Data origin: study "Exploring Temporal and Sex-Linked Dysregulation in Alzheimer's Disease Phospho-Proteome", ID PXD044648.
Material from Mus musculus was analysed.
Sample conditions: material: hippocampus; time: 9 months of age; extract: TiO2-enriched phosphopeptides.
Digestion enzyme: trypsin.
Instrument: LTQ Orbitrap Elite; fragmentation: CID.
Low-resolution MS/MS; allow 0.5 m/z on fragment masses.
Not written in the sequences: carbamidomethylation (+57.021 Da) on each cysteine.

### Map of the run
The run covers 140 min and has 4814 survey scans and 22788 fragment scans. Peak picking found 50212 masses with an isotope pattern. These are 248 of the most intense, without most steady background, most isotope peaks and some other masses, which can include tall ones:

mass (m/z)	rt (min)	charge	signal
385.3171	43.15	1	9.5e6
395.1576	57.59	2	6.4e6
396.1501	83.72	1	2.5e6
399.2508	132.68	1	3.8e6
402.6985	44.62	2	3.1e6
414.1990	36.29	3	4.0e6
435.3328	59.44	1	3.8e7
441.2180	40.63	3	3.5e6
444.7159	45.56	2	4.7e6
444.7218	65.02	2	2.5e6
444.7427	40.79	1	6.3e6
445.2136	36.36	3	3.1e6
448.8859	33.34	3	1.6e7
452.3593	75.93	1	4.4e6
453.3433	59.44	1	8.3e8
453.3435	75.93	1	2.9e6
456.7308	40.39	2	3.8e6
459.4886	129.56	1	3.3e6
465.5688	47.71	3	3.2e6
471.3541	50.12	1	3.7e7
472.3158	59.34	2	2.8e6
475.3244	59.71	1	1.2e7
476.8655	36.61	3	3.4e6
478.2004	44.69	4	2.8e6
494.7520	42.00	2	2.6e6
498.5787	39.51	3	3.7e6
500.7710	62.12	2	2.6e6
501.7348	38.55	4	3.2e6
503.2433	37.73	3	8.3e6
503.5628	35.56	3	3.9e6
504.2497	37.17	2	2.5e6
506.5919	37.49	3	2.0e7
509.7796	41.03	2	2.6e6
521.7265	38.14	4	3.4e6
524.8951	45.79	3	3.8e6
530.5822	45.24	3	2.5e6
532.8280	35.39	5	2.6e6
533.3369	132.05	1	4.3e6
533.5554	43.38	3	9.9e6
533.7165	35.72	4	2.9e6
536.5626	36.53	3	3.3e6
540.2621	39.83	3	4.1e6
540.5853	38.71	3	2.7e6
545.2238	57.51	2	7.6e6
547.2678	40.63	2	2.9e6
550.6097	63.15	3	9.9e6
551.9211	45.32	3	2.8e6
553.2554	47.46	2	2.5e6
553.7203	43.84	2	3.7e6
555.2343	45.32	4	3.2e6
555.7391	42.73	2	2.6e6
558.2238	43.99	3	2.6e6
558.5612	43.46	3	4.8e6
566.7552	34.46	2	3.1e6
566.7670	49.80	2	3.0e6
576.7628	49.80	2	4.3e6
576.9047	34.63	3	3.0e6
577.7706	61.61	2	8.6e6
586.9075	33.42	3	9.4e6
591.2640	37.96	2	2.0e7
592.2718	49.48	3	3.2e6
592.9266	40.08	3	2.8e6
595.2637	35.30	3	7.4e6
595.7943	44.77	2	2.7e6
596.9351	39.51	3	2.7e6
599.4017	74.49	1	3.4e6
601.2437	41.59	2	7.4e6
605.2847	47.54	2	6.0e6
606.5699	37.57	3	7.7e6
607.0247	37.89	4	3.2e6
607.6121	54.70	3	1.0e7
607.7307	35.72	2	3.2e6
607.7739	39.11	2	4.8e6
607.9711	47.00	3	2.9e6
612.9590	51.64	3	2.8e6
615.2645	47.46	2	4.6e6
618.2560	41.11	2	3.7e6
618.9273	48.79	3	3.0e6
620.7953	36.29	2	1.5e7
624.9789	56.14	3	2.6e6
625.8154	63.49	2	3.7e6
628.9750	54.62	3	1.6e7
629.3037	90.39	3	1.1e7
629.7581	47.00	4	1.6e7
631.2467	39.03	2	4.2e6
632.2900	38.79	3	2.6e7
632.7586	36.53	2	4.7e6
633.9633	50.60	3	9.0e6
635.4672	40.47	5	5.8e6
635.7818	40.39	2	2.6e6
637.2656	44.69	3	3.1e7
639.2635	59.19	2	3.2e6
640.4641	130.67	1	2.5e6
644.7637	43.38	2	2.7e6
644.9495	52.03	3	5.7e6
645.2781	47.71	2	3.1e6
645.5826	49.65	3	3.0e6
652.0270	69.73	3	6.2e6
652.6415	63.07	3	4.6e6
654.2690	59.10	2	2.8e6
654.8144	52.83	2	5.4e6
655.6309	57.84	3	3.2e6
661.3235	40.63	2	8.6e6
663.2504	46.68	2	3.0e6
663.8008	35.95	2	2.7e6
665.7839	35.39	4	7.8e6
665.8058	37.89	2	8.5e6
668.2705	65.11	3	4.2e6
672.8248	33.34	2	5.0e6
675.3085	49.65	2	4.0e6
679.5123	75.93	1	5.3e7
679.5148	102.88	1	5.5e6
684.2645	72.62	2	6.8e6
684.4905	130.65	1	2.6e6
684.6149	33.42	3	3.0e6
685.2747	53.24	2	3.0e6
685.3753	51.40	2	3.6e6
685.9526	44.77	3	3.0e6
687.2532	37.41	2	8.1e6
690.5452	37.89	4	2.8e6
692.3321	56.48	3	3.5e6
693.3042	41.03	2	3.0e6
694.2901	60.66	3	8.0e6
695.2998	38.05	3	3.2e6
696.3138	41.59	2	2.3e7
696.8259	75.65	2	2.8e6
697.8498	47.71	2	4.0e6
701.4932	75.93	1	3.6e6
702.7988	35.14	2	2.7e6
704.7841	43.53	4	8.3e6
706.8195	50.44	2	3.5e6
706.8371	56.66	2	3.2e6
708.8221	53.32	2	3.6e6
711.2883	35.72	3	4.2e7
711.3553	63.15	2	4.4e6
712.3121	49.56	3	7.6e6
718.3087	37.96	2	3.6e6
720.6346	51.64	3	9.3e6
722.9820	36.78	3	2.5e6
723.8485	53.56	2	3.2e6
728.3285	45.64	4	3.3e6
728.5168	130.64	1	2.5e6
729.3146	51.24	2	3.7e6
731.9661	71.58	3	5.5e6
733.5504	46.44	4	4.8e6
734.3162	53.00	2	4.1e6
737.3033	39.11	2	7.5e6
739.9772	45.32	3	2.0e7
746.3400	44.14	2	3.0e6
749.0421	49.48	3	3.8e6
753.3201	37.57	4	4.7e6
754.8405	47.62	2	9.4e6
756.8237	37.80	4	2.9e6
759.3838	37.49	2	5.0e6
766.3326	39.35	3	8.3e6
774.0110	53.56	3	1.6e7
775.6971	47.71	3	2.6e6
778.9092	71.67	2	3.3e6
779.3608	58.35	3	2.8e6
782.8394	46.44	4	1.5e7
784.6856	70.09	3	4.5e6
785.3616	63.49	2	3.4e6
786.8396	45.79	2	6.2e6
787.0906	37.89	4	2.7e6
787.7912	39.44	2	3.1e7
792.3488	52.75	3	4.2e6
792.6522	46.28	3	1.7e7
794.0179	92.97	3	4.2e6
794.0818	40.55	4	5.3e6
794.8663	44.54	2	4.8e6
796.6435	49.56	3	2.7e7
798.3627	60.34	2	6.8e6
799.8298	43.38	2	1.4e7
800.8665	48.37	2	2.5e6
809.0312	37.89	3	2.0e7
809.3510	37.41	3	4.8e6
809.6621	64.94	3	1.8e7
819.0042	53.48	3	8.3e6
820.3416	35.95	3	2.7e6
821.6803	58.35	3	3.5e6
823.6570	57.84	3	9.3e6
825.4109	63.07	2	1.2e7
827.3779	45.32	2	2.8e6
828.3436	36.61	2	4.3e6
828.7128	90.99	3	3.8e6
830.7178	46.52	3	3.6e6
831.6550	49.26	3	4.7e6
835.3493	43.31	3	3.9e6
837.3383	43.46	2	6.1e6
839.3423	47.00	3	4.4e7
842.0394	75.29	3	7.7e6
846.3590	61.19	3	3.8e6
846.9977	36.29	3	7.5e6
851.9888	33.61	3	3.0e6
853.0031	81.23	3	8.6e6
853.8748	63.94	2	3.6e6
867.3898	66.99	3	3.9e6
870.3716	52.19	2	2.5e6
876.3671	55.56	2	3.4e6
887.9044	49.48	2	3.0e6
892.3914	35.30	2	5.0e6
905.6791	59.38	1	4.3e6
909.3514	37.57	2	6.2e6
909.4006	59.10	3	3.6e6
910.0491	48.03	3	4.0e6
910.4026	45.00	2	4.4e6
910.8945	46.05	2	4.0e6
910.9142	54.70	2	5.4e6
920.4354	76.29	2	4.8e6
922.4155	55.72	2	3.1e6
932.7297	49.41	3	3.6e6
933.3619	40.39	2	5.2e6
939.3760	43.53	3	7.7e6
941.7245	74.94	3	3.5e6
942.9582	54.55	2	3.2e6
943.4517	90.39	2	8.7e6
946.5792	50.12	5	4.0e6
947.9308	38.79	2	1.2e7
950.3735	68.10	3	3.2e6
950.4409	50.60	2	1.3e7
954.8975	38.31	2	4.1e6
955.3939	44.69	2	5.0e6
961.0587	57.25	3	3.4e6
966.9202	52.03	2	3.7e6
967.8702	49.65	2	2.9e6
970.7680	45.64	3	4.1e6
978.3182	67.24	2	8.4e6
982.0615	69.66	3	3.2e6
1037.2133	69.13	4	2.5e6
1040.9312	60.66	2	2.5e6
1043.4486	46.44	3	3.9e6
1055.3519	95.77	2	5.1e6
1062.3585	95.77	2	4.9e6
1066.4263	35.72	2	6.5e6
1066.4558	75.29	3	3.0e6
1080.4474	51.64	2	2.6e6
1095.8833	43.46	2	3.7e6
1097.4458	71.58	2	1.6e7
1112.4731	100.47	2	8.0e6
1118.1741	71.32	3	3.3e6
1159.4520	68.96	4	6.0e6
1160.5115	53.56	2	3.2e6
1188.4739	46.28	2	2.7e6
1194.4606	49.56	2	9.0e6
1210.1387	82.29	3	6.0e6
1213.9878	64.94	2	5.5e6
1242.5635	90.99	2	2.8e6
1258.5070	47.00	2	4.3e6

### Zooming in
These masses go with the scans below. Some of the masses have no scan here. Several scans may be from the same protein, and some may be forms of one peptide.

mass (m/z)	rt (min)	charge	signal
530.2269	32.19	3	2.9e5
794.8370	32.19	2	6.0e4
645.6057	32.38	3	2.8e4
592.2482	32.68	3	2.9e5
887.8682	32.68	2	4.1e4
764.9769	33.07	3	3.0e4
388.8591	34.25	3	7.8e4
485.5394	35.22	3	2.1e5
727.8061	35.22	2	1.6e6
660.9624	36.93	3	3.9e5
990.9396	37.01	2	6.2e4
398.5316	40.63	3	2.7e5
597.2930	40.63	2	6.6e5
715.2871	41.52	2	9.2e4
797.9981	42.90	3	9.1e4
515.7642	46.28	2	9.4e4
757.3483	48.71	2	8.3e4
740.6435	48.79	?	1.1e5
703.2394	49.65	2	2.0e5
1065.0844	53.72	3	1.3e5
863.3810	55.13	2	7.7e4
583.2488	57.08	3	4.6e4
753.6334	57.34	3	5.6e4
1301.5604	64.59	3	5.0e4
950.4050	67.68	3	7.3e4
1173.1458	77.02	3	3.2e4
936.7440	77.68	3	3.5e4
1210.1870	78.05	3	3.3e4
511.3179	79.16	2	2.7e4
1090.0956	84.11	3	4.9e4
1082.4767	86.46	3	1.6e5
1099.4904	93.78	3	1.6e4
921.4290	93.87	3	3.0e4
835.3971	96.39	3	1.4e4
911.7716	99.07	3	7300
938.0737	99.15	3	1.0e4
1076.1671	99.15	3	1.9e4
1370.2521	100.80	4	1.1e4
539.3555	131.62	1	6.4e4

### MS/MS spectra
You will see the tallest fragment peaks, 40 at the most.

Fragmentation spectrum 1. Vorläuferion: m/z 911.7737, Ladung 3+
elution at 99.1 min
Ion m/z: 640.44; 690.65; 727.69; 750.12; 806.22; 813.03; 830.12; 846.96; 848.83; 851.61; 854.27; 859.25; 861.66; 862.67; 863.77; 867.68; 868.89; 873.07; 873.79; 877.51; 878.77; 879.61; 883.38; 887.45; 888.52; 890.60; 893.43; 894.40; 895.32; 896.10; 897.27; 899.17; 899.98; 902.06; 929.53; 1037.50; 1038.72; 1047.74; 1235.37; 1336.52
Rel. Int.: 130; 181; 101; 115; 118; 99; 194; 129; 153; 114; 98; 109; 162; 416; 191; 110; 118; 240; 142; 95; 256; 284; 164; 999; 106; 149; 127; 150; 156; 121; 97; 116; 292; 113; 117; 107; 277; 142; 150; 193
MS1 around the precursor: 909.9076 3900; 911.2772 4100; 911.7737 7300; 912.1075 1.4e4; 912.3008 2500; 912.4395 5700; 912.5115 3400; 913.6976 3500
Rank 1: GPDTGLVPLAYVTLTPTPSS[Phospho]PPGSSQN (50%); else GPDTGLVPLAYVTLTPTPS[Phospho]SPPGSSQN (5%)
Labelled peaks for the first candidate:
y13: 1336.52
b17(2+): 848.83
y12: 1235.37
b7: 640.44
b15(2+): 750.12
y10: 1037.50

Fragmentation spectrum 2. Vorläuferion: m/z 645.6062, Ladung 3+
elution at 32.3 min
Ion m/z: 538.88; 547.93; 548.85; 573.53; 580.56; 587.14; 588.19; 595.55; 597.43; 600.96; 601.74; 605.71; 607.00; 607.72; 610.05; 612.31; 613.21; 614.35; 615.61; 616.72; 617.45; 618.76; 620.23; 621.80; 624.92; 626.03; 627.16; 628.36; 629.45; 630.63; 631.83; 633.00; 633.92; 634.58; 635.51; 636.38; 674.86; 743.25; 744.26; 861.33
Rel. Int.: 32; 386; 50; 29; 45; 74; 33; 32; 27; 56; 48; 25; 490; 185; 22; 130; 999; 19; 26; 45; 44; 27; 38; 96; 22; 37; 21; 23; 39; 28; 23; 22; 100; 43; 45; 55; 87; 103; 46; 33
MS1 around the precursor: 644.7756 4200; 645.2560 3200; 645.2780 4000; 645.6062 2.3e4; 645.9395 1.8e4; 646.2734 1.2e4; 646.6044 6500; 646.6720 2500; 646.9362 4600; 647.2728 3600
Rank 1: GREEDSS[Phospho]PGPQSQSHRT (65%); else GREEDS[Phospho]SPGPQSQSHRT (15%)
Labelled peaks for the first candidate:
precursor-H3PO4(3+): 613.21
y10(2+): 547.93
b7-H3PO4: 743.25
y12(2+): 674.86
b5: 587.14
b7-H3PO4 iso1: 744.26
b5 iso1: 588.19
y5: 628.36

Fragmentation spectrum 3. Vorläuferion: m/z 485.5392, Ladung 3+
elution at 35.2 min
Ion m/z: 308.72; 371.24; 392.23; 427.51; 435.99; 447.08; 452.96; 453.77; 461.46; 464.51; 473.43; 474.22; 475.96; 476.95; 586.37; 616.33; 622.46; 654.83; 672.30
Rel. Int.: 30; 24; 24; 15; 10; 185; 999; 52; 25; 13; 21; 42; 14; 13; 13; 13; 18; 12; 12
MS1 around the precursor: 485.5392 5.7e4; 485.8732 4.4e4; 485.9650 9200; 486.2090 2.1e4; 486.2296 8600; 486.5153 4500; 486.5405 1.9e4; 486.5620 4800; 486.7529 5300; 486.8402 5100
Rank 1: KLDEDAS[Phospho]PNEEK (99%)
Labelled peaks:
precursor-H3PO4(3+): 452.96
y5(2+): 308.72
b7-H3PO4(2+): 371.24
y6(2+): 392.23

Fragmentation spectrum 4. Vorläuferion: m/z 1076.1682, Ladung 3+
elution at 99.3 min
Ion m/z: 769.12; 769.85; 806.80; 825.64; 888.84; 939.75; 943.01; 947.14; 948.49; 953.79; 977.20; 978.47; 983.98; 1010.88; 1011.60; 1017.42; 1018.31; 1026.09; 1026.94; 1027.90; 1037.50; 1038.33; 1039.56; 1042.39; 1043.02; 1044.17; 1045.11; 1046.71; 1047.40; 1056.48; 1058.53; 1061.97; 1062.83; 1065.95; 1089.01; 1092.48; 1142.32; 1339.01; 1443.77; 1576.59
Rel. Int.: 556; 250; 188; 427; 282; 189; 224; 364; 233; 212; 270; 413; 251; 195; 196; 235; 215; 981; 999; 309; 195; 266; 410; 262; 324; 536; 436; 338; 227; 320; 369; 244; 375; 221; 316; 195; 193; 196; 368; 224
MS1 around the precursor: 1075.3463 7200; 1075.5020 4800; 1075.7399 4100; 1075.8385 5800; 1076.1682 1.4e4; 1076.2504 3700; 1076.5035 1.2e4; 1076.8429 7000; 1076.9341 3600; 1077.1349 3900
Rank 1: GQLSRGASRSSSPGAGGGHSTSTSTS[Phospho]PATTLQR with an M+2 precursor (25%); else GQLSRGASRSSSPGAGGGHS[Phospho]TSTSTSPATTLQR with an M+2 precursor (5%)
Labelled peaks for the first candidate:
y21(2+): 1026.09
y29(3+): 947.14
precursor-H3PO4(3+): 1043.02
y32(3+): 1056.48
b20-H2O(2+): 888.84
y21-H3PO4(2+) or y20(2+): 977.20
b23(2+): 1042.39
b21(2+): 948.49
y9-NH3: 1037.50

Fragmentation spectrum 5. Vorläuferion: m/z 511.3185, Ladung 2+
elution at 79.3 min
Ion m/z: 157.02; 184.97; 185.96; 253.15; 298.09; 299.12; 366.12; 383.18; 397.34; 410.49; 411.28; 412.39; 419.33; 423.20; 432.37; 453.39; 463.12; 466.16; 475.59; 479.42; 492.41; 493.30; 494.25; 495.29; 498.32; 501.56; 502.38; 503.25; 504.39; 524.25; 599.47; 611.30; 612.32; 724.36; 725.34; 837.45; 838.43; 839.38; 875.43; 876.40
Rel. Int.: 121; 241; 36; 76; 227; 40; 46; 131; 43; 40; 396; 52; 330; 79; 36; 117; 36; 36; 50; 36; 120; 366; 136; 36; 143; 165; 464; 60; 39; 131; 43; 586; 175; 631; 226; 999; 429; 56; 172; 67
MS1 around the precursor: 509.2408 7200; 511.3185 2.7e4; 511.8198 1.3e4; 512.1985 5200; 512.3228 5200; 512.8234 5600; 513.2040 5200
Rank 1: ALLLSTYIK (99%)
Labelled peaks:
y7: 837.45
y6: 724.36
y5: 611.30
precursor-H2O(2+): 502.38
y7 iso1: 838.43
b4: 411.28
y7(2+): 419.33
b2: 184.97
b3: 298.09
y6 iso1: 725.34
y5 iso1: 612.32
b8: 875.43
b5: 498.32
y4: 524.25
a2: 157.02
y3: 423.20
b8 iso1: 876.40
b4 iso1: 412.39
b6: 599.47

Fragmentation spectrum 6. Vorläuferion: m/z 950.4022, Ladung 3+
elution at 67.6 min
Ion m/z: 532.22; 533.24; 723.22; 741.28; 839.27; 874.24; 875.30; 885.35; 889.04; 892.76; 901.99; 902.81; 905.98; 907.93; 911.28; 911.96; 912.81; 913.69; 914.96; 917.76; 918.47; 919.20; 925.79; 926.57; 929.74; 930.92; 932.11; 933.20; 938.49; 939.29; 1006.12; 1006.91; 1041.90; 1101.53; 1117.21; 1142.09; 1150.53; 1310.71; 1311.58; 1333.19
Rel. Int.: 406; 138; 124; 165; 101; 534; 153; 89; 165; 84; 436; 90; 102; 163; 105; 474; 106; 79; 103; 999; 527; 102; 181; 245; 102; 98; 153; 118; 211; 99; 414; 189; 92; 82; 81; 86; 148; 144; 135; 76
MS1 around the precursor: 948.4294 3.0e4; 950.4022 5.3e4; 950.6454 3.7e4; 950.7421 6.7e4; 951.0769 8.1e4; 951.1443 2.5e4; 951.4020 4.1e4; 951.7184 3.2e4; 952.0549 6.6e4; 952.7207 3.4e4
Rank 1: TVS[Phospho]VEGDAPGSDLSTAVDS[Phospho]PGSQPPYR (30%); else T[Phospho]VSVEGDAPGSDLSTAVDS[Phospho]PGSQPPYR (15%)
Labelled peaks for the first candidate:
precursor-H3PO4(3+): 917.76
y19(2+): 1006.12
y4: 532.22
b19-H3PO4(2+): 925.79
b8-H3PO4: 741.28
b23-H2O(2+): 1150.53
y4 iso1: 533.24
b8: 839.27
y20(2+): 1041.90
y16(2+): 885.35

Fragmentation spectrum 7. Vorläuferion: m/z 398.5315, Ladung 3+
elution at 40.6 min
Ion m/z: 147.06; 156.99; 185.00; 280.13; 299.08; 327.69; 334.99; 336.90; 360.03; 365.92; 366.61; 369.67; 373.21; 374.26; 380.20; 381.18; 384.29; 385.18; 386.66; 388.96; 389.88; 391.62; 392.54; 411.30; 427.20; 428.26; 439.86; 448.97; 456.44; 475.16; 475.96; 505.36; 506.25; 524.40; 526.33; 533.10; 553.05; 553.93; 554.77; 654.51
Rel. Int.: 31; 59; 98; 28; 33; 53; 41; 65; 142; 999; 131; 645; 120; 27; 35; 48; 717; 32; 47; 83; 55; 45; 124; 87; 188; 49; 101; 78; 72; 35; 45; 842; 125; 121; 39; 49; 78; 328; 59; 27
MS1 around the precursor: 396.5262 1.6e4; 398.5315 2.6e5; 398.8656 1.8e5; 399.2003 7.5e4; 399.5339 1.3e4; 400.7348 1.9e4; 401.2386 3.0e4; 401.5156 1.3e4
Rank 1: SPIEVKS[Phospho]PEK (99%)
Labelled peaks:
precursor-H3PO4(3+): 365.92
y8(2+): 505.36
y6(2+): 384.29
y9(3+): 369.67
y9(2+): 553.93
b4: 427.20
precursor-H2O(3+): 392.54
b9(2+): 524.40
y3: 373.21
y7-H2O(2+): 439.86
b2: 185.00
b7(2+): 411.30
y7(2+): 448.97
y8-H3PO4(2+): 456.44
a2: 156.99
b6(2+): 327.69
b4 iso1: 428.26
b5: 526.33
b9-H3PO4(2+): 475.16
y1: 147.06
b3-H2O: 280.13
y3 iso1: 374.26
b6: 654.51

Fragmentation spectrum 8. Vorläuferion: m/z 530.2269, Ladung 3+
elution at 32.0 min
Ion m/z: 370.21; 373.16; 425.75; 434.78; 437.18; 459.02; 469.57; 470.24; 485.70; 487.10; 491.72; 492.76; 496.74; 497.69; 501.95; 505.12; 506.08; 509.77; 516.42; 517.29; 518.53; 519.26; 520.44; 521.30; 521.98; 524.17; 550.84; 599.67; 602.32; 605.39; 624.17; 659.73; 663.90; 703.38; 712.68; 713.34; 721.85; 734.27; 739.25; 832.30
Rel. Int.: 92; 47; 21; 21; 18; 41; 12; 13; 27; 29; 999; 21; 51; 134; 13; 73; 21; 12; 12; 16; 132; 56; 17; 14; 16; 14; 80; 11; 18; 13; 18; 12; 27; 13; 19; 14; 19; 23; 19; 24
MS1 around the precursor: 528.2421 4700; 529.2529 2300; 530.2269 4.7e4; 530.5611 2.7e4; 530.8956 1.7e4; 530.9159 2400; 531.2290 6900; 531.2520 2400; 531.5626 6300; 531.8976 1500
Rank 1: EGAKS[Phospho]PAEAKS[Phospho]PEK (99%)
Labelled peaks:
precursor-H3PO4(3+): 497.69
y9(2+): 518.53
y6(2+): 370.21
y3: 373.16
b8-H2O: 832.30
y7(2+): 434.78

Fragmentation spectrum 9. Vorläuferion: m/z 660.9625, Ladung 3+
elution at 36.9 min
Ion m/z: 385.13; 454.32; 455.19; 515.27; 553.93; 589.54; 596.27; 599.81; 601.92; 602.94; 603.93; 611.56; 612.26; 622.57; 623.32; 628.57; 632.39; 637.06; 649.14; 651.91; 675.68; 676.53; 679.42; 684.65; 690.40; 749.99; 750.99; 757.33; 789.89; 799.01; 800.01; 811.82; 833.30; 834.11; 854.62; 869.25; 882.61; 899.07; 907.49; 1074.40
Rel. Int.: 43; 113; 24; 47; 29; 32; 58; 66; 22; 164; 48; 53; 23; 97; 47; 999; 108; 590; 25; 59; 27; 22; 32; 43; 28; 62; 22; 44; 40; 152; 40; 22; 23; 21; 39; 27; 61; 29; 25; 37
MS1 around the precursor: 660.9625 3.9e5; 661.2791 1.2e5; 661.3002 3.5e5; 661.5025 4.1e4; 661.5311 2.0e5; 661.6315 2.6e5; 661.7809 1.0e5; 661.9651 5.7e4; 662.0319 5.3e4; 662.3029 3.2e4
Rank 1: SPAEPKS[Phospho]PAEPKS[Phospho]PAEAK (90%); else S[Phospho]PAEPKSPAEPKS[Phospho]PAEAK (5%)
Labelled peaks for the first candidate:
precursor-H3PO4(3+): 628.57
y12-H3PO4(2+): 637.06
y11(2+): 602.94
y14(2+): 799.01
y8(2+) or a5: 454.32
y17(3+): 632.39
y14-H3PO4(2+): 749.99
y5: 515.27
b4: 385.13
b10: 1074.40
b7-H3PO4: 679.42
y8: 907.49
b16-H3PO4(2+): 833.30

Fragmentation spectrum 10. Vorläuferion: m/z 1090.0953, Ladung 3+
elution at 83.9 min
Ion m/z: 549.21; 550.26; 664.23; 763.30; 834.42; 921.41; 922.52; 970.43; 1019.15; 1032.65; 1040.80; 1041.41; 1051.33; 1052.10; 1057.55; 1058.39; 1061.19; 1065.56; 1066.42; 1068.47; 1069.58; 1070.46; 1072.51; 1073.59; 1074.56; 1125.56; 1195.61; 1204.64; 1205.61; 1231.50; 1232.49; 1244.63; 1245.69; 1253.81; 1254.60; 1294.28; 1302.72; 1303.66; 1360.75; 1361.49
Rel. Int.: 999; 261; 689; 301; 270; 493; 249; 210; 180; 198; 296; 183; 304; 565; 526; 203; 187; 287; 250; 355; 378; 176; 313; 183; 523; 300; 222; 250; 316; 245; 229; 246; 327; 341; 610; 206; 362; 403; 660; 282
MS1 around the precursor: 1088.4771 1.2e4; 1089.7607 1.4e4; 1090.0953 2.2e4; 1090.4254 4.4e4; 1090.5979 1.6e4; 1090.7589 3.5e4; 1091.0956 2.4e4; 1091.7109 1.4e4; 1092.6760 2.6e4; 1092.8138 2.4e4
Rank 1: S[Phospho]AVHYDEDS[Phospho]GSEEETLQYFSAVDPNYR (15%); else S[Phospho]AVHYDEDSGSEEET[Phospho]LQYFSAVDPNYR (15%); else S[Phospho]AVHYDEDSGS[Phospho]EEETLQYFSAVDPNYR (15%); else SAVHYDEDS[Phospho]GSEEET[Phospho]LQYFSAVDPNYR (15%)
Labelled peaks for the first candidate:
y4: 549.21
y5: 664.23
b23(2+): 1360.75
b18-H3PO4(2+): 1052.10
precursor-H3PO4(3+): 1057.55
y8: 921.41
b22(2+): 1302.72
y9: 1068.47
b21(2+) or b22-H3PO4(2+): 1253.81
y6: 763.30
b19-H3PO4(2+): 1125.56
y7: 834.42
y4 iso1: 550.26
b21-H3PO4(2+): 1204.64
y8 iso1: 922.52
b21-H2O(2+): 1244.63
y10: 1231.50
y10 iso1: 1232.49
b17-H3PO4(2+): 970.43
b17(2+): 1019.15

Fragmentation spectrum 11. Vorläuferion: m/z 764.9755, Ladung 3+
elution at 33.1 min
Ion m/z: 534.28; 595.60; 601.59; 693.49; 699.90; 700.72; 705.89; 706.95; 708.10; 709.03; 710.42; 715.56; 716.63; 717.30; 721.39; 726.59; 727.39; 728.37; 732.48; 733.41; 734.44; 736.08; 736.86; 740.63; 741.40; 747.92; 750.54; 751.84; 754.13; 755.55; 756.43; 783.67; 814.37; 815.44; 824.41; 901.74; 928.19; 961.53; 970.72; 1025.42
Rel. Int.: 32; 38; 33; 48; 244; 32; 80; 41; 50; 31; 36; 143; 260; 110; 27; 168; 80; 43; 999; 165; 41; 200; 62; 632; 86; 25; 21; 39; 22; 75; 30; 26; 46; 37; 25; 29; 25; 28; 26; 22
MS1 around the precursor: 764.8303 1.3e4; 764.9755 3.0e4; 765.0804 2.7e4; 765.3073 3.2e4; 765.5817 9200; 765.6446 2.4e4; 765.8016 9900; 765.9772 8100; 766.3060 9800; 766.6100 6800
Rank 1: unassigned

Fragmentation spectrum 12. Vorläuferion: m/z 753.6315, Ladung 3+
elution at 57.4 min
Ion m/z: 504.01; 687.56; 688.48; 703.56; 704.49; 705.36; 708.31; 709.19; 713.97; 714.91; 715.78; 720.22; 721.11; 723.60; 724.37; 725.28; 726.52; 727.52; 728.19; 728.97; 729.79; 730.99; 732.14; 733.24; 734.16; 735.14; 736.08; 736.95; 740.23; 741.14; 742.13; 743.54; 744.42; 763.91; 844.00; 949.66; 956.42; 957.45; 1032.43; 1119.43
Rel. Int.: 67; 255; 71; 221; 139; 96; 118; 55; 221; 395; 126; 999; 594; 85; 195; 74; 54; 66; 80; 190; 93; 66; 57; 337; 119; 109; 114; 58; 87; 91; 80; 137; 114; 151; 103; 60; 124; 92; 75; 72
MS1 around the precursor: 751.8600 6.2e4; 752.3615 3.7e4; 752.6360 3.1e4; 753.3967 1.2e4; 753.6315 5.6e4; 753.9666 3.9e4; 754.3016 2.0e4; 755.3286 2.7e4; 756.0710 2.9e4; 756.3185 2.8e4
Rank 1: KNDMDEPPPLDYGS[Phospho]GEDDGK (90%)
Labelled peaks:
y14-H3PO4(2+) or y13(2+): 714.91
b6: 733.24
y14(2+): 763.91
b6 iso1: 734.16
b12(2+): 708.31
b10-H2O: 1119.43

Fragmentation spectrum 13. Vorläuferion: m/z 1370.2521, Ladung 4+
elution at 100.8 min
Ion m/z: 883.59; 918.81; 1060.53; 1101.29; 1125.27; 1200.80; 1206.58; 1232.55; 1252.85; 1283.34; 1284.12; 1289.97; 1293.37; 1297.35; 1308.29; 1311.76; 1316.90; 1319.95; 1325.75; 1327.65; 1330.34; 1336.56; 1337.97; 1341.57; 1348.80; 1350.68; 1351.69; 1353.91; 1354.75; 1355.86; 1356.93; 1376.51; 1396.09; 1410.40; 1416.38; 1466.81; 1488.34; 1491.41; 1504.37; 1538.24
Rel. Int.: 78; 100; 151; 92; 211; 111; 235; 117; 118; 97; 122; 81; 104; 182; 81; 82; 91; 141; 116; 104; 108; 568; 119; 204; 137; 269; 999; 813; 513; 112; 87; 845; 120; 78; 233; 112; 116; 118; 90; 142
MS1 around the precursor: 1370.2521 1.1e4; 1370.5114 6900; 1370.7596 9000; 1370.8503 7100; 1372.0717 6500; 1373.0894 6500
Rank 1: unknown

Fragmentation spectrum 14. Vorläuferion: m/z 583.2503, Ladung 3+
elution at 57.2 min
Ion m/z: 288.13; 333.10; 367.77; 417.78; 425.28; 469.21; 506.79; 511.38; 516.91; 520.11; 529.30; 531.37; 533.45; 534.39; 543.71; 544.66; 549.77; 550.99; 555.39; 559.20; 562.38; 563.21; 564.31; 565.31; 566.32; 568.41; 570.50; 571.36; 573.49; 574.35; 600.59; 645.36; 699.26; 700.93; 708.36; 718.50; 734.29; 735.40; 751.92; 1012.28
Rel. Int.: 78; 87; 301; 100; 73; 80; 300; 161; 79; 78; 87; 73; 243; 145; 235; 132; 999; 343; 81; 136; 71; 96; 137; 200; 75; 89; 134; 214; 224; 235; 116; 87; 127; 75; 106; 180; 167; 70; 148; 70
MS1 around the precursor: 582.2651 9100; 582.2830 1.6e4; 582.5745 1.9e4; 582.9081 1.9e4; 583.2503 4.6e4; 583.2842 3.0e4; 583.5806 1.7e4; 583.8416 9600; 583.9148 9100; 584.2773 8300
Rank 1: RGSSDAAT[Phospho]EMESLSAR (80%)
Labelled peaks:
y5: 533.45
b6: 574.35
b14(2+): 751.92
b11-H3PO4(2+): 559.20
b13-H2O(2+): 699.26
b13(2+): 708.36
b7 or y6-NH3: 645.36
y3: 333.10

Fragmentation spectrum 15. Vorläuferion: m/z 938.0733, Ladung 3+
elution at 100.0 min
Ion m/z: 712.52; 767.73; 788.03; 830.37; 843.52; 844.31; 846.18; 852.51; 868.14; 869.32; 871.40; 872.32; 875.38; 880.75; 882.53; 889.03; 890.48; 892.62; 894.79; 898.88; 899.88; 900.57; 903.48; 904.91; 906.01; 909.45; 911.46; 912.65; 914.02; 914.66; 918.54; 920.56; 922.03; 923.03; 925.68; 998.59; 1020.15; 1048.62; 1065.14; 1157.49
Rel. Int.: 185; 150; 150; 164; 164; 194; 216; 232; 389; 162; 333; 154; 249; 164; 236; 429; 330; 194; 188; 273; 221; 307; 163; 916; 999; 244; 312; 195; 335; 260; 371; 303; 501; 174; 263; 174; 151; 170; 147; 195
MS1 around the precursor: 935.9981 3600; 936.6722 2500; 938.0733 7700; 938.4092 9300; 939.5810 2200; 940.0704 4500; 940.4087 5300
Rank 1: no peptide assigned

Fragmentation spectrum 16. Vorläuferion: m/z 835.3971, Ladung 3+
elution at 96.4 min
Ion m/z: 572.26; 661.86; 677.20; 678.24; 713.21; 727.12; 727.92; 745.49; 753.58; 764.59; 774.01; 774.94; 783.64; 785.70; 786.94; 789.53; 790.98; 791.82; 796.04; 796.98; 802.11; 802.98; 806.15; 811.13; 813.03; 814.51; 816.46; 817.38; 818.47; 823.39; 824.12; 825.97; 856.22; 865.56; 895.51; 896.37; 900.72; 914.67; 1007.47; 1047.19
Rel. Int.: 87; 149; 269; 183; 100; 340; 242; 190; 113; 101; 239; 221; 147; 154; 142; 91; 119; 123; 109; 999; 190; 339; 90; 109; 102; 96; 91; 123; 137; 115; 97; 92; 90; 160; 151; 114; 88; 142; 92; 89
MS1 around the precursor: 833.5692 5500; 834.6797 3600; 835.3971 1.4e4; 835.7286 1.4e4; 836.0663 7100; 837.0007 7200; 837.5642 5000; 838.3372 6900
Rank 1: LALLIHNDS[Phospho]LTS[Phospho]LIYGEQSEK (40%); else LALLIHNDSLT[Phospho]S[Phospho]LIYGEQSEK (10%); else LALLIHNDS[Phospho]LT[Phospho]SLIYGEQSEK (10%); else AASRESVDSSEAEERSLQHM[Oxidation]LR (5%)
Labelled peaks for the first candidate:
b13-H3PO4(2+): 727.12
precursor-H3PO4(3+): 802.98
y6: 677.20
y14(2+) or b15-H3PO4(2+): 865.56
b15(2+): 914.67
b17(2+): 1007.47

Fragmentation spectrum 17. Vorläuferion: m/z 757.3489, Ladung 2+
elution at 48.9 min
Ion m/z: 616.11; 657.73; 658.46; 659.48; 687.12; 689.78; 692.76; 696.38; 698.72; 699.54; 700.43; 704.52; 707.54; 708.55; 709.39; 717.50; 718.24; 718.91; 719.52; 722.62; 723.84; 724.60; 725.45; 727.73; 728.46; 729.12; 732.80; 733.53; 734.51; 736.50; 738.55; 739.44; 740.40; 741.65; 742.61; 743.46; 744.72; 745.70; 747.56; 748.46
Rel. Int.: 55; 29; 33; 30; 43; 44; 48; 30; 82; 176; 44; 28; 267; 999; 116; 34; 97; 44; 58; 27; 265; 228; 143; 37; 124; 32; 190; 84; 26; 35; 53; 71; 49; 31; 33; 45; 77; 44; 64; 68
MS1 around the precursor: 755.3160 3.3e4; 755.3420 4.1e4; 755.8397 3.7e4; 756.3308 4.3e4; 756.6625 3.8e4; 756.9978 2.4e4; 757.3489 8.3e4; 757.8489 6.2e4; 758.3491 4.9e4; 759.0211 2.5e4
Rank 1: unidentified

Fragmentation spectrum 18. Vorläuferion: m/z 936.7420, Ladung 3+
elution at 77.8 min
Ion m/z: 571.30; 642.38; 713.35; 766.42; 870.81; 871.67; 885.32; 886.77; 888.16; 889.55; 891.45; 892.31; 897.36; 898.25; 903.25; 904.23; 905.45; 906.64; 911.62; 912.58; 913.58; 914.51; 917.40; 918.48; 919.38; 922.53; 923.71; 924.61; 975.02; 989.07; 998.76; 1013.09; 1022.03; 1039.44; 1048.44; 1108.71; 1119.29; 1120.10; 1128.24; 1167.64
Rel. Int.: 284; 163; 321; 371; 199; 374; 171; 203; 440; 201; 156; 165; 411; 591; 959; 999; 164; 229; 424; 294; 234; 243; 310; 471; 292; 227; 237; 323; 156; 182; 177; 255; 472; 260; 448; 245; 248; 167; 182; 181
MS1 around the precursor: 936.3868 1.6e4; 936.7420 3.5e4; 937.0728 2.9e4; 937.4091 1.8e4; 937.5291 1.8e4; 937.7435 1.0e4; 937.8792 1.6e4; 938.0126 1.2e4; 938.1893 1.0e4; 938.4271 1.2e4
Rank 1: ILDPDPDPPS[Phospho]PES[Phospho]PTETFAAPAEVR (55%); else ILDPDPDPPS[Phospho]PESPTET[Phospho]FAAPAEVR (10%); else ILDPDPDPPS[Phospho]PESPT[Phospho]ETFAAPAEVR (10%); else ILDPDPDPPSPES[Phospho]PTET[Phospho]FAAPAEVR (10%)
Labelled peaks for the first candidate:
precursor-H3PO4(3+): 904.23
y18(2+): 1022.03
b18(2+): 1048.44
b7: 766.42
b16(2+) or y17-H3PO4(2+): 924.61
y7: 713.35
y5: 571.30
b18-H2O(2+): 1039.44
y18-H2O(2+): 1013.09
y20(2+): 1128.24
y6: 642.38
b17(2+): 975.02

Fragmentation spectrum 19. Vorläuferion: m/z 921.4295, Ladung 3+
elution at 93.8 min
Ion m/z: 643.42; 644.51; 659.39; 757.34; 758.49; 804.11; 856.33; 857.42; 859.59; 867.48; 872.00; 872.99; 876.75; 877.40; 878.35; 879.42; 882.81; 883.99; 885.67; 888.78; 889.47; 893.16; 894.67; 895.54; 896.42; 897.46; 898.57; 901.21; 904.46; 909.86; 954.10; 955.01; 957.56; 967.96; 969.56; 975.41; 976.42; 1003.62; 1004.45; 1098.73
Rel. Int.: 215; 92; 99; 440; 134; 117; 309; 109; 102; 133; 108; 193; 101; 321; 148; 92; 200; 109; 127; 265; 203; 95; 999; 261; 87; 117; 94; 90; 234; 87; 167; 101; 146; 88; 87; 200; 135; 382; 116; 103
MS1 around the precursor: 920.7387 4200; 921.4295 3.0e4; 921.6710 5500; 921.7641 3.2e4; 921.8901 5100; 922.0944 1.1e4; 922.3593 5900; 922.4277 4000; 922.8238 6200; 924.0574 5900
Rank 1: SS[Phospho]GTASSVAFT[Phospho]PLQGLEIVNPQAAEK (25%); else SSGTAS[Phospho]SVAFT[Phospho]PLQGLEIVNPQAAEK (20%); else S[Phospho]SGTASSVAFT[Phospho]PLQGLEIVNPQAAEK (20%); else SSGT[Phospho]ASSVAFT[Phospho]PLQGLEIVNPQAAEK (10%)
Labelled peaks for the first candidate:
y16(2+): 894.67
y7 or b8: 757.34
b19(2+) or y18(2+): 1003.62
b10-H3PO4: 877.40
y8: 856.33
y6: 643.42
b10: 975.41
b18(2+): 954.10
b10-H3PO4 iso1: 878.35
b10 iso1: 976.42
y15(2+): 804.11
b17(2+): 897.46
y8 iso1: 857.42
y10: 1098.73
b8-H3PO4: 659.39
y6 iso1: 644.51
y17(2+): 967.96
y9: 969.56

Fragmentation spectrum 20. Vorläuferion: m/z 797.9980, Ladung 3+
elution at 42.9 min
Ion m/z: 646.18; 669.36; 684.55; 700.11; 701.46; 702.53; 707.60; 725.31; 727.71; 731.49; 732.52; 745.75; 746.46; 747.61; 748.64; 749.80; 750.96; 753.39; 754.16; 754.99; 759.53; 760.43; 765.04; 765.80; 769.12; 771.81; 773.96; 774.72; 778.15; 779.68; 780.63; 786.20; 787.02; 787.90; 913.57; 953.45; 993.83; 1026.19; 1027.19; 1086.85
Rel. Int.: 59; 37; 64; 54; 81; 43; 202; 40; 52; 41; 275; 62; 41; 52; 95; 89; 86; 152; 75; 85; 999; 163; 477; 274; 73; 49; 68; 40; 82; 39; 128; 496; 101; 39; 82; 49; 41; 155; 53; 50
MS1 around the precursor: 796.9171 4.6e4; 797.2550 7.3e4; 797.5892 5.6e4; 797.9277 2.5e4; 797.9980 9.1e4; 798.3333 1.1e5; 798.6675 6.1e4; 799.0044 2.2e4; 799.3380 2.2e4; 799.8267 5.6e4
Rank 1: SSS[Phospho]PGAGGGHSTSTSTS[Phospho]PATTLQR (35%); else S[Phospho]SSPGAGGGHSTSTSTS[Phospho]PATTLQR (15%); else SS[Phospho]SPGAGGGHSTSTSTS[Phospho]PATTLQR (10%); else SSS[Phospho]PGAGGGHSTSTS[Phospho]TSPATTLQR (5%)
Labelled peaks for the first candidate:
y14(2+): 759.53
y7: 786.20
precursor-H3PO4(3+): 765.04
y21(2+): 1026.19
y7 iso1: 787.02
b17-H3PO4(2+): 754.99
y18(2+): 913.57
y8: 953.45

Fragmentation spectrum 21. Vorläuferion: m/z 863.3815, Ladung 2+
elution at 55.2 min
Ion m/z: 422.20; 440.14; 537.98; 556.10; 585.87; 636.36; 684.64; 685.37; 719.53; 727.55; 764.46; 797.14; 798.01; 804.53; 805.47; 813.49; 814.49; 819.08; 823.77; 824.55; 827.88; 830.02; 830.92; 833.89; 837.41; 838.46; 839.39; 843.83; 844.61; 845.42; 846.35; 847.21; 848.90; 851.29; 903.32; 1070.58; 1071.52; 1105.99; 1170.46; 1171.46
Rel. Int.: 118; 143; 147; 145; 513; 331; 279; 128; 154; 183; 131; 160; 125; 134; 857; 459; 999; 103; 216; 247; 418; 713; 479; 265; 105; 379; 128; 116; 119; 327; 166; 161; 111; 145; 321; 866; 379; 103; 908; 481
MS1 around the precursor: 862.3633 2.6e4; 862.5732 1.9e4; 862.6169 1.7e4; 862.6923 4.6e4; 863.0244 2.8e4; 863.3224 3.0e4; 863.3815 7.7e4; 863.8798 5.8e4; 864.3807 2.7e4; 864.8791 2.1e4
Rank 1: SS[Phospho]SLTPGLGGPDSM[Oxidation]APR (35%); else SSS[Phospho]LTPGLGGPDSM[Oxidation]APR (25%); else S[Phospho]SSLTPGLGGPDSM[Oxidation]APR (25%)
Labelled peaks for the first candidate:
precursor-H3PO4(2+): 814.49
y12: 1170.46
y12(2+): 585.87
y12 iso1: 1171.46
y13(2+): 636.36
y9: 903.32
b5: 556.10

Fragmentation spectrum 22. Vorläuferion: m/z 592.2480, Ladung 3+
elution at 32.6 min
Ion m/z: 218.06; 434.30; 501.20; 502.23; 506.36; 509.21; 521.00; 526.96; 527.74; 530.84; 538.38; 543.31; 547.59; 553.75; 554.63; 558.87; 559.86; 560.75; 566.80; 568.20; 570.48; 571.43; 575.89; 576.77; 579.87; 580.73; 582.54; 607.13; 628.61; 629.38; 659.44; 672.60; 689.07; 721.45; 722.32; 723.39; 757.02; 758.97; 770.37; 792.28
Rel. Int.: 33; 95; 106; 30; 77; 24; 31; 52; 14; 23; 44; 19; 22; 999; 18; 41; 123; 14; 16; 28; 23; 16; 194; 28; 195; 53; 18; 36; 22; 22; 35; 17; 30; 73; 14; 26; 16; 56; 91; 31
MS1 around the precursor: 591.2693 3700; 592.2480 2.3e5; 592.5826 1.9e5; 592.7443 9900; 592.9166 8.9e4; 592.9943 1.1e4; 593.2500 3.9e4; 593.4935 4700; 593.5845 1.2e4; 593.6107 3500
Rank 1: EEAKS[Phospho]PGEAKS[Phospho]PGEAK (99%)
Labelled peaks:
b10(2+): 553.75
y11(2+): 575.89
precursor-H3PO4(3+): 559.86
y5: 501.20
y8(2+): 434.30
b14-H2O(2+): 770.37
y14(2+): 758.97
b5-H2O: 607.13
y12(2+): 659.44
y2: 218.06
y5 iso1: 502.23
y13(2+): 723.39
y6-H3PO4: 570.48

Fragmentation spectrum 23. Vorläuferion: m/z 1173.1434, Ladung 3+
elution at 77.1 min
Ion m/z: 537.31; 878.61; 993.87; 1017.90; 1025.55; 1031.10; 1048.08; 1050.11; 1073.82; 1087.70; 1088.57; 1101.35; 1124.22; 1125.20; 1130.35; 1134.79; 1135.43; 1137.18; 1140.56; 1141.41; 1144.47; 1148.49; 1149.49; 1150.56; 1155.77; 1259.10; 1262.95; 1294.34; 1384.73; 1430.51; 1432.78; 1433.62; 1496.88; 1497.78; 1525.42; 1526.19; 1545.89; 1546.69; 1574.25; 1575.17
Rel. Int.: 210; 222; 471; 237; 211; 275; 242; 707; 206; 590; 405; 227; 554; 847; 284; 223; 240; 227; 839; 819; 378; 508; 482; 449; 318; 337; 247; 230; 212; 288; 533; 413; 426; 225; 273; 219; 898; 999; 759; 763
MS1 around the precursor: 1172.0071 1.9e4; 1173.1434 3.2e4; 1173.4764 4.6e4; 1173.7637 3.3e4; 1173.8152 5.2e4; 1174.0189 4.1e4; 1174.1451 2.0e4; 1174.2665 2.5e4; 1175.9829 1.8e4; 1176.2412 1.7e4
Rank 1: GAELGPEPLELS[Phospho]DSGDDAGWEDEDADTEPAHGR (40%); else GAELGPEPLELSDS[Phospho]GDDAGWEDEDADTEPAHGR (15%)
Labelled peaks for the first candidate:
y28(2+): 1545.89
precursor-H3PO4(3+): 1140.56
y29(2+): 1574.25
y29(3+): 1050.11
y30(3+): 1087.70
y26(2+): 1432.78
y18(2+): 993.87
y27(2+) or y28-H3PO4(2+): 1496.88
y28(3+): 1031.10
y29-H3PO4(2+): 1525.42
y23(2+): 1262.95
y16(2+): 878.61
y5: 537.31

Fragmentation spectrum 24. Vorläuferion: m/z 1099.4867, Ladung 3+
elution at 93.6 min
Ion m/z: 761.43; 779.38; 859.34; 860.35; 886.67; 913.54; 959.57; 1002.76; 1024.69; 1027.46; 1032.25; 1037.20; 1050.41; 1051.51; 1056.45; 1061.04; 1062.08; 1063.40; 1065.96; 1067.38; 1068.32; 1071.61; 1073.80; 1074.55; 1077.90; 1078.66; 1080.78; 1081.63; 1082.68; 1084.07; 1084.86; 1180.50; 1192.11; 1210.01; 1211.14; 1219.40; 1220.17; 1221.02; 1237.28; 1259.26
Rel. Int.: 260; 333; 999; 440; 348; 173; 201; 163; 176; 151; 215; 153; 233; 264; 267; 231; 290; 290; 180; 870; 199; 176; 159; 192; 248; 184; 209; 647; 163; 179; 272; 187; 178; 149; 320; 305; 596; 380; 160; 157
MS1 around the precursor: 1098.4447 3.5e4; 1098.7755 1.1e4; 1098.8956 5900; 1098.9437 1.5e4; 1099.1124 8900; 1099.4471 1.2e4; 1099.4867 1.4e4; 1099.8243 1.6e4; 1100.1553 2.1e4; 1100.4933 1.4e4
Rank 1: EQQEDSSATSFSDLPLYLDDPVPPPS[Phospho]PER (55%)
Labelled peaks:
y7: 859.34
y7 iso1: 860.35
y15(2+): 886.67
b22(2+): 1219.40
b10: 1063.40
y7-H3PO4: 761.43
b23-H2O(2+): 1259.26

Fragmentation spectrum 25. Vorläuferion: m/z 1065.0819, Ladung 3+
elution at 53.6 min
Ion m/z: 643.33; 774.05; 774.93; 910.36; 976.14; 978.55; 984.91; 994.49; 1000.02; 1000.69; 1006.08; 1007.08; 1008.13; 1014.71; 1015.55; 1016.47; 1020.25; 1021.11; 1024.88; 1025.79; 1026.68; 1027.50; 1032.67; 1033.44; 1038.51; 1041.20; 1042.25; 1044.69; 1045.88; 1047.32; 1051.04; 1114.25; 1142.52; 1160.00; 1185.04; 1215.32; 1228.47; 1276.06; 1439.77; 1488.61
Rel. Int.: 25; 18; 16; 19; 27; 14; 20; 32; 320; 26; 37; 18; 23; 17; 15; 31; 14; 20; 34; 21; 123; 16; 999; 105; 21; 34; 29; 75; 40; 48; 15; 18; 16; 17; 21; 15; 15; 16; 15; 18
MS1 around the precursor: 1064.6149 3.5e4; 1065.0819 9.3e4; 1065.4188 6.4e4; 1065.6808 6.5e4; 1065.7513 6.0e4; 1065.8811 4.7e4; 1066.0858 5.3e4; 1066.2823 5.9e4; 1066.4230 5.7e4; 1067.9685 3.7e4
Rank 1: GLMAGGRPEGQYS[Phospho]EDEDT[Phospho]DTEEYREAK (25%); else GLMAGGRPEGQYS[Phospho]EDEDTDT[Phospho]EEYREAK (15%); else GLMAGGRPEGQY[Phospho]S[Phospho]EDEDTDTEEYREAK (10%); else GLMAGGRPEGQYSEDEDT[Phospho]DT[Phospho]EEYREAK (10%)
Labelled peaks for the first candidate:
precursor-H3PO4(3+): 1032.67
b7: 643.33

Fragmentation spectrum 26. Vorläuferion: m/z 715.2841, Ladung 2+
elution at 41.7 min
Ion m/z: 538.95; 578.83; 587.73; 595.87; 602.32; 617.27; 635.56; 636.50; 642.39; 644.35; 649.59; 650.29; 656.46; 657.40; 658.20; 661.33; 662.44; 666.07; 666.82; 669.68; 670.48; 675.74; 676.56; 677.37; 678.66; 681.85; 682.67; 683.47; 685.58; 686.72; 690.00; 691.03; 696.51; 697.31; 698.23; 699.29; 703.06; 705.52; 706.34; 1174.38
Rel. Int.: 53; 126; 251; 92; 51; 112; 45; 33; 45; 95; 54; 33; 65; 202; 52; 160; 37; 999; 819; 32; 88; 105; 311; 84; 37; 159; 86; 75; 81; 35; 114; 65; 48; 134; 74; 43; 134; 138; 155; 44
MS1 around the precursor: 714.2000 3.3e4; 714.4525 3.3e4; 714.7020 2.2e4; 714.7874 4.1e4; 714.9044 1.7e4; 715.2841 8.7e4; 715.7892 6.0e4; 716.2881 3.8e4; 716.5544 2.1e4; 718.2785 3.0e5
Rank 1: none found

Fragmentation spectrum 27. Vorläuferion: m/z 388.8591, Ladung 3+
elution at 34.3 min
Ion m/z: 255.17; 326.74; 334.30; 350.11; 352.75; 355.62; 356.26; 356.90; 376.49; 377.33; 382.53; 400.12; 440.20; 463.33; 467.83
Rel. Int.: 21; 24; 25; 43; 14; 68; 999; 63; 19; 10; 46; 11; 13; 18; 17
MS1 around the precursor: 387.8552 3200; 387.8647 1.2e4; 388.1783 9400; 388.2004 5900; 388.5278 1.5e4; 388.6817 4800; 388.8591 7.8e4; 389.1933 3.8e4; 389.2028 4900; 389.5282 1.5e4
Rank 1: none found

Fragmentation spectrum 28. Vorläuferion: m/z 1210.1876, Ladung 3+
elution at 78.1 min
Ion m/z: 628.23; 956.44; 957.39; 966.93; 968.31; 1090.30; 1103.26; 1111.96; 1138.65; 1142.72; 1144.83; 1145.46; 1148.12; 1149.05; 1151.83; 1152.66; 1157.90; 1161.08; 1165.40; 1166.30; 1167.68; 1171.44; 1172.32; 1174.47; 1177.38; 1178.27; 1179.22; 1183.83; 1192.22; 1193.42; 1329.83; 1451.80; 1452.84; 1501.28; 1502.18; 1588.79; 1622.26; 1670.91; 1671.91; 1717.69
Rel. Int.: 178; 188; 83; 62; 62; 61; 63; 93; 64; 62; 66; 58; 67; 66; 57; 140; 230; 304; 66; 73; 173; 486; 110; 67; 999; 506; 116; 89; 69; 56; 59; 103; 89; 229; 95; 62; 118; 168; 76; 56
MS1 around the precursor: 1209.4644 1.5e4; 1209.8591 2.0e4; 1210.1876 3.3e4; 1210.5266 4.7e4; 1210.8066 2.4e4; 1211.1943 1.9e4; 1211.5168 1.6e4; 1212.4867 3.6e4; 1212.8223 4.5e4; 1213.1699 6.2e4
Rank 1: RCKS[Phospho]DELQQQQGEEDGAGMEDAACLLPGADLR with an M+1 precursor (45%)
Labelled peaks:
precursor-H3PO4(3+): 1177.38
y31(3+): 1157.90
b15(2+): 956.44
y6 or b10-H3PO4(2+): 628.23
b30(2+): 1670.91
b26-H3PO4(3+): 968.31
y15: 1588.79

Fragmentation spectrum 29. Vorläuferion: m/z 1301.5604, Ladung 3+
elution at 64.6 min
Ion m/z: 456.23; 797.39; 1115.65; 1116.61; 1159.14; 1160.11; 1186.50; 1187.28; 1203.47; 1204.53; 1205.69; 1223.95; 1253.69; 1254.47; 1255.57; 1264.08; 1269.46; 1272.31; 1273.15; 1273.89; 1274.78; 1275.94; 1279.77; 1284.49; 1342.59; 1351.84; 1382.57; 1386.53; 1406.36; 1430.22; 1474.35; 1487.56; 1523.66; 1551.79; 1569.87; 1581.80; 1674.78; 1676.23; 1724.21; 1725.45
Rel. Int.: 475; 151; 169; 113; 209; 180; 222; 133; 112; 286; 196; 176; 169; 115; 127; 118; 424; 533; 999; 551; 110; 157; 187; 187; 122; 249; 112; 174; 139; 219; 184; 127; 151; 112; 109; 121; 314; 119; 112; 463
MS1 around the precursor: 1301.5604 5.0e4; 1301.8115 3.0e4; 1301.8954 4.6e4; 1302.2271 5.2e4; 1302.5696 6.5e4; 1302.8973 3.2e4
Rank 1: VVETQWDVSSAASPESPEECARPEEPAS[Phospho]PEDPPSR (90%)
Labelled peaks:
b12: 1273.89
y22(2+): 1272.31
y4: 456.23
y26(2+): 1430.22
y20(2+) or y31(3+): 1159.14
y21(2+): 1223.95
y25(2+) or b25(2+): 1386.53
y19(2+): 1115.65
y7: 797.39
b12-H2O: 1255.57
y13: 1487.56
b13-H2O or y24-NH3(2+): 1342.59
b31(2+) or b32-H3PO4(2+): 1724.21
b12 iso1: 1274.78

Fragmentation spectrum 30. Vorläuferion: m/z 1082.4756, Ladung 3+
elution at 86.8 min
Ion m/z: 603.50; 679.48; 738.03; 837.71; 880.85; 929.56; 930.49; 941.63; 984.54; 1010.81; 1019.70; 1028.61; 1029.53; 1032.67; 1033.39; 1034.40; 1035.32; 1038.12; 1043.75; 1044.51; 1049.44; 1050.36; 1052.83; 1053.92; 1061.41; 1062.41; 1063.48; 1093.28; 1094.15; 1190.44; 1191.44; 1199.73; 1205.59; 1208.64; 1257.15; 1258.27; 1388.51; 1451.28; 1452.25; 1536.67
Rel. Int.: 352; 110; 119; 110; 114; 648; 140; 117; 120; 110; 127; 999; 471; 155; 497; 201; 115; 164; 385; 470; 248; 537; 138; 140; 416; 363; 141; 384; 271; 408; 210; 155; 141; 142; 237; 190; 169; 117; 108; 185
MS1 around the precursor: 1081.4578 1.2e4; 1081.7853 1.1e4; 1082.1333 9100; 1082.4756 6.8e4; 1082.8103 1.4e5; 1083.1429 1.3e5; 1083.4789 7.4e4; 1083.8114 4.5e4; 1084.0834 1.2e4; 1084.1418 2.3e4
Rank 1: DTSSNDIN[Deamidated]GGVEPTPSTVSTPS[Phospho]PS[Phospho]ADLLGLR (45%)
Labelled peaks:
y19(2+): 1028.61
y17(2+): 929.56
b11: 1061.41
b12: 1190.44
y20(2+): 1093.28
y24(2+): 1257.15
b12 iso1: 1191.44
b14: 1388.51
y23(2+): 1199.73
b28(2+): 1451.28
y16(2+): 880.85
y15(2+) or b17(2+): 837.71

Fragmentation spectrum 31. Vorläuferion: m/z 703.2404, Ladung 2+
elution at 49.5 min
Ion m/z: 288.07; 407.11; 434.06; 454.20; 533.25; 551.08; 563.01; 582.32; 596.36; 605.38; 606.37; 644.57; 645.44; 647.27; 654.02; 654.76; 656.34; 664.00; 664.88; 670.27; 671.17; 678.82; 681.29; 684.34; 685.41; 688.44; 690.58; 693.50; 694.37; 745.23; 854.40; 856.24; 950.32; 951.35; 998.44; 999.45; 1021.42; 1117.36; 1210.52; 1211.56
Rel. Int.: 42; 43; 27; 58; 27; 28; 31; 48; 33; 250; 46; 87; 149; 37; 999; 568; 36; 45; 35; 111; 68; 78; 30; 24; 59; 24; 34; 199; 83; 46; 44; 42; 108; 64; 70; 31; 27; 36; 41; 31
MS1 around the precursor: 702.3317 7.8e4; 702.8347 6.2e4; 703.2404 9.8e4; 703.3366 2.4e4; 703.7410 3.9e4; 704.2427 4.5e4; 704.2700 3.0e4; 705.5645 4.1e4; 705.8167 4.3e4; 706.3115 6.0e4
Rank 1: SGS[Phospho]GYEGSTS[Phospho]WK (40%); else SGS[Phospho]GYEGS[Phospho]TSWK (15%); else SGS[Phospho]GYEGST[Phospho]SWK (15%); else S[Phospho]GSGYEGSTS[Phospho]WK (10%)
Labelled peaks for the first candidate:
precursor-H3PO4(2+): 654.02
y5-H2O: 670.27
y10-H3PO4(2+): 582.32
y6: 745.23
y7-H2O: 856.24
y6-H3PO4: 647.27
b5-H3PO4: 434.06
y5: 688.44

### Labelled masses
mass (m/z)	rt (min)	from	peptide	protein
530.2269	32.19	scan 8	EGAKS[Phospho]PAEAKS[Phospho]PEK	Nefh
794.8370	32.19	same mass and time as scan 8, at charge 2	EGAKS[Phospho]PAEAKS[Phospho]PEK	Nefh
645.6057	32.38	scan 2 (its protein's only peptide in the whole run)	GREEDSS[Phospho]PGPQSQSHRT (uncertain)	Zrsr2-ps1, if the peptide is right (rests on one peptide)
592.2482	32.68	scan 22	EEAKS[Phospho]PGEAKS[Phospho]PGEAK	Nefh
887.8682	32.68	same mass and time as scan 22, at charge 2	EEAKS[Phospho]PGEAKS[Phospho]PGEAK	Nefh
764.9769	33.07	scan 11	not assigned	-
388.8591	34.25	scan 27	not assigned	-
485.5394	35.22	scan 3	KLDEDAS[Phospho]PNEEK	Klc2
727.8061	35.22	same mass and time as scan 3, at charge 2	KLDEDAS[Phospho]PNEEK	Klc2
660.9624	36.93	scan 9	SPAEPKS[Phospho]PAEPKS[Phospho]PAEAK (site uncertain)	Nefh
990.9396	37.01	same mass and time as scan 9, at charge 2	SPAEPKS[Phospho]PAEPKS[Phospho]PAEAK (site uncertain)	Nefh
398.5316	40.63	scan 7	SPIEVKS[Phospho]PEK	Nefh
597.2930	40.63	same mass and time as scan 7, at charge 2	SPIEVKS[Phospho]PEK	Nefh
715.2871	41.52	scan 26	not assigned	-
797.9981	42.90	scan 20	SSS[Phospho]PGAGGGHSTSTSTS[Phospho]PATTLQR (only a guess)	Iqsec2, if the peptide is right
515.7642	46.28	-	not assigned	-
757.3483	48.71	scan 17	not assigned	-
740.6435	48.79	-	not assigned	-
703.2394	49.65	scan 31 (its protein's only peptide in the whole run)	SGS[Phospho]GYEGSTS[Phospho]WK (only a guess)	Clec2l, if the peptide is right (rests on one peptide)
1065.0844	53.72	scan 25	GLMAGGRPEGQYS[Phospho]EDEDT[Phospho]DTEEYREAK (only a guess)	Ric8a, if the peptide is right
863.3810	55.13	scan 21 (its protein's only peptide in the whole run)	SS[Phospho]SLTPGLGGPDSM[Oxidation]APR (site uncertain)	Shisa7 (rests on one peptide)
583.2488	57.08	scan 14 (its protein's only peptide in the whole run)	RGSSDAAT[Phospho]EMESLSAR (uncertain)	Unc80, if the peptide is right (rests on one peptide)
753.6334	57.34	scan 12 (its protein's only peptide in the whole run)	KNDMDEPPPLDYGS[Phospho]GEDDGK	Chd3 (rests on one peptide)
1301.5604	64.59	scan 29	VVETQWDVSSAASPESPEECARPEEPAS[Phospho]PEDPPSR	Kbtbd11
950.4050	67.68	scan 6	TVS[Phospho]VEGDAPGSDLSTAVDS[Phospho]PGSQPPYR (only a guess)	a variant or close relative of Iqsec2, if the peptide is right
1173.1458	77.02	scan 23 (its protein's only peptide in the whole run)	GAELGPEPLELS[Phospho]DSGDDAGWEDEDADTEPAHGR (only a guess)	Prmt3, if the peptide is right (rests on one peptide)
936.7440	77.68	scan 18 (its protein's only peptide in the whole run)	ILDPDPDPPS[Phospho]PES[Phospho]PTETFAAPAEVR (site uncertain)	Spindoc (rests on one peptide)
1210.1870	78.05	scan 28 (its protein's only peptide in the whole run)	RCKS[Phospho]DELQQQQGEEDGAGMEDAACLLPGADLR with an M+1 precursor (only a guess)	Tmcc2, if the peptide is right (rests on one peptide)
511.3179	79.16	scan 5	ALLLSTYIK	Ap2a1 (or a close relative)
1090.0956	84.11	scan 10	S[Phospho]AVHYDEDS[Phospho]GSEEETLQYFSAVDPNYR (only a guess)	Atg2b, if the peptide is right
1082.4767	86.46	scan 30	DTSSNDIN[Deamidated]GGVEPTPSTVSTPS[Phospho]PS[Phospho]ADLLGLR (only a guess)	Ap2a1, if the peptide is right
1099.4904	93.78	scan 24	EQQEDSSATSFSDLPLYLDDPVPPPS[Phospho]PER (uncertain)	Iqsec2, if the peptide is right
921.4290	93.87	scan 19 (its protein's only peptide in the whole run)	SS[Phospho]GTASSVAFT[Phospho]PLQGLEIVNPQAAEK (only a guess)	Prpf31, if the peptide is right (rests on one peptide)
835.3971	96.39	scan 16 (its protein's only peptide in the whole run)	LALLIHNDS[Phospho]LTS[Phospho]LIYGEQSEK (only a guess)	Tmem63c, if the peptide is right (rests on one peptide)
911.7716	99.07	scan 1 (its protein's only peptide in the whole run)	GPDTGLVPLAYVTLTPTPSS[Phospho]PPGSSQN (uncertain)	Rusc2, if the peptide is right (rests on one peptide)
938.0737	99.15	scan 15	not assigned	-
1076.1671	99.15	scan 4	GQLSRGASRSSSPGAGGGHSTSTSTS[Phospho]PATTLQR with an M+2 precursor (only a guess)	Iqsec2, if the peptide is right
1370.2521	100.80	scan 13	not assigned	-
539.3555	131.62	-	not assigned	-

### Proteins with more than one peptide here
- Scans 7, 8, 9 and 22: 4 peptides of Neurofilament heavy polypeptide (Nefh, P19246). These scans cover residues 519-534, 559-576, 763-772 and 779-792 of its 1090 residues.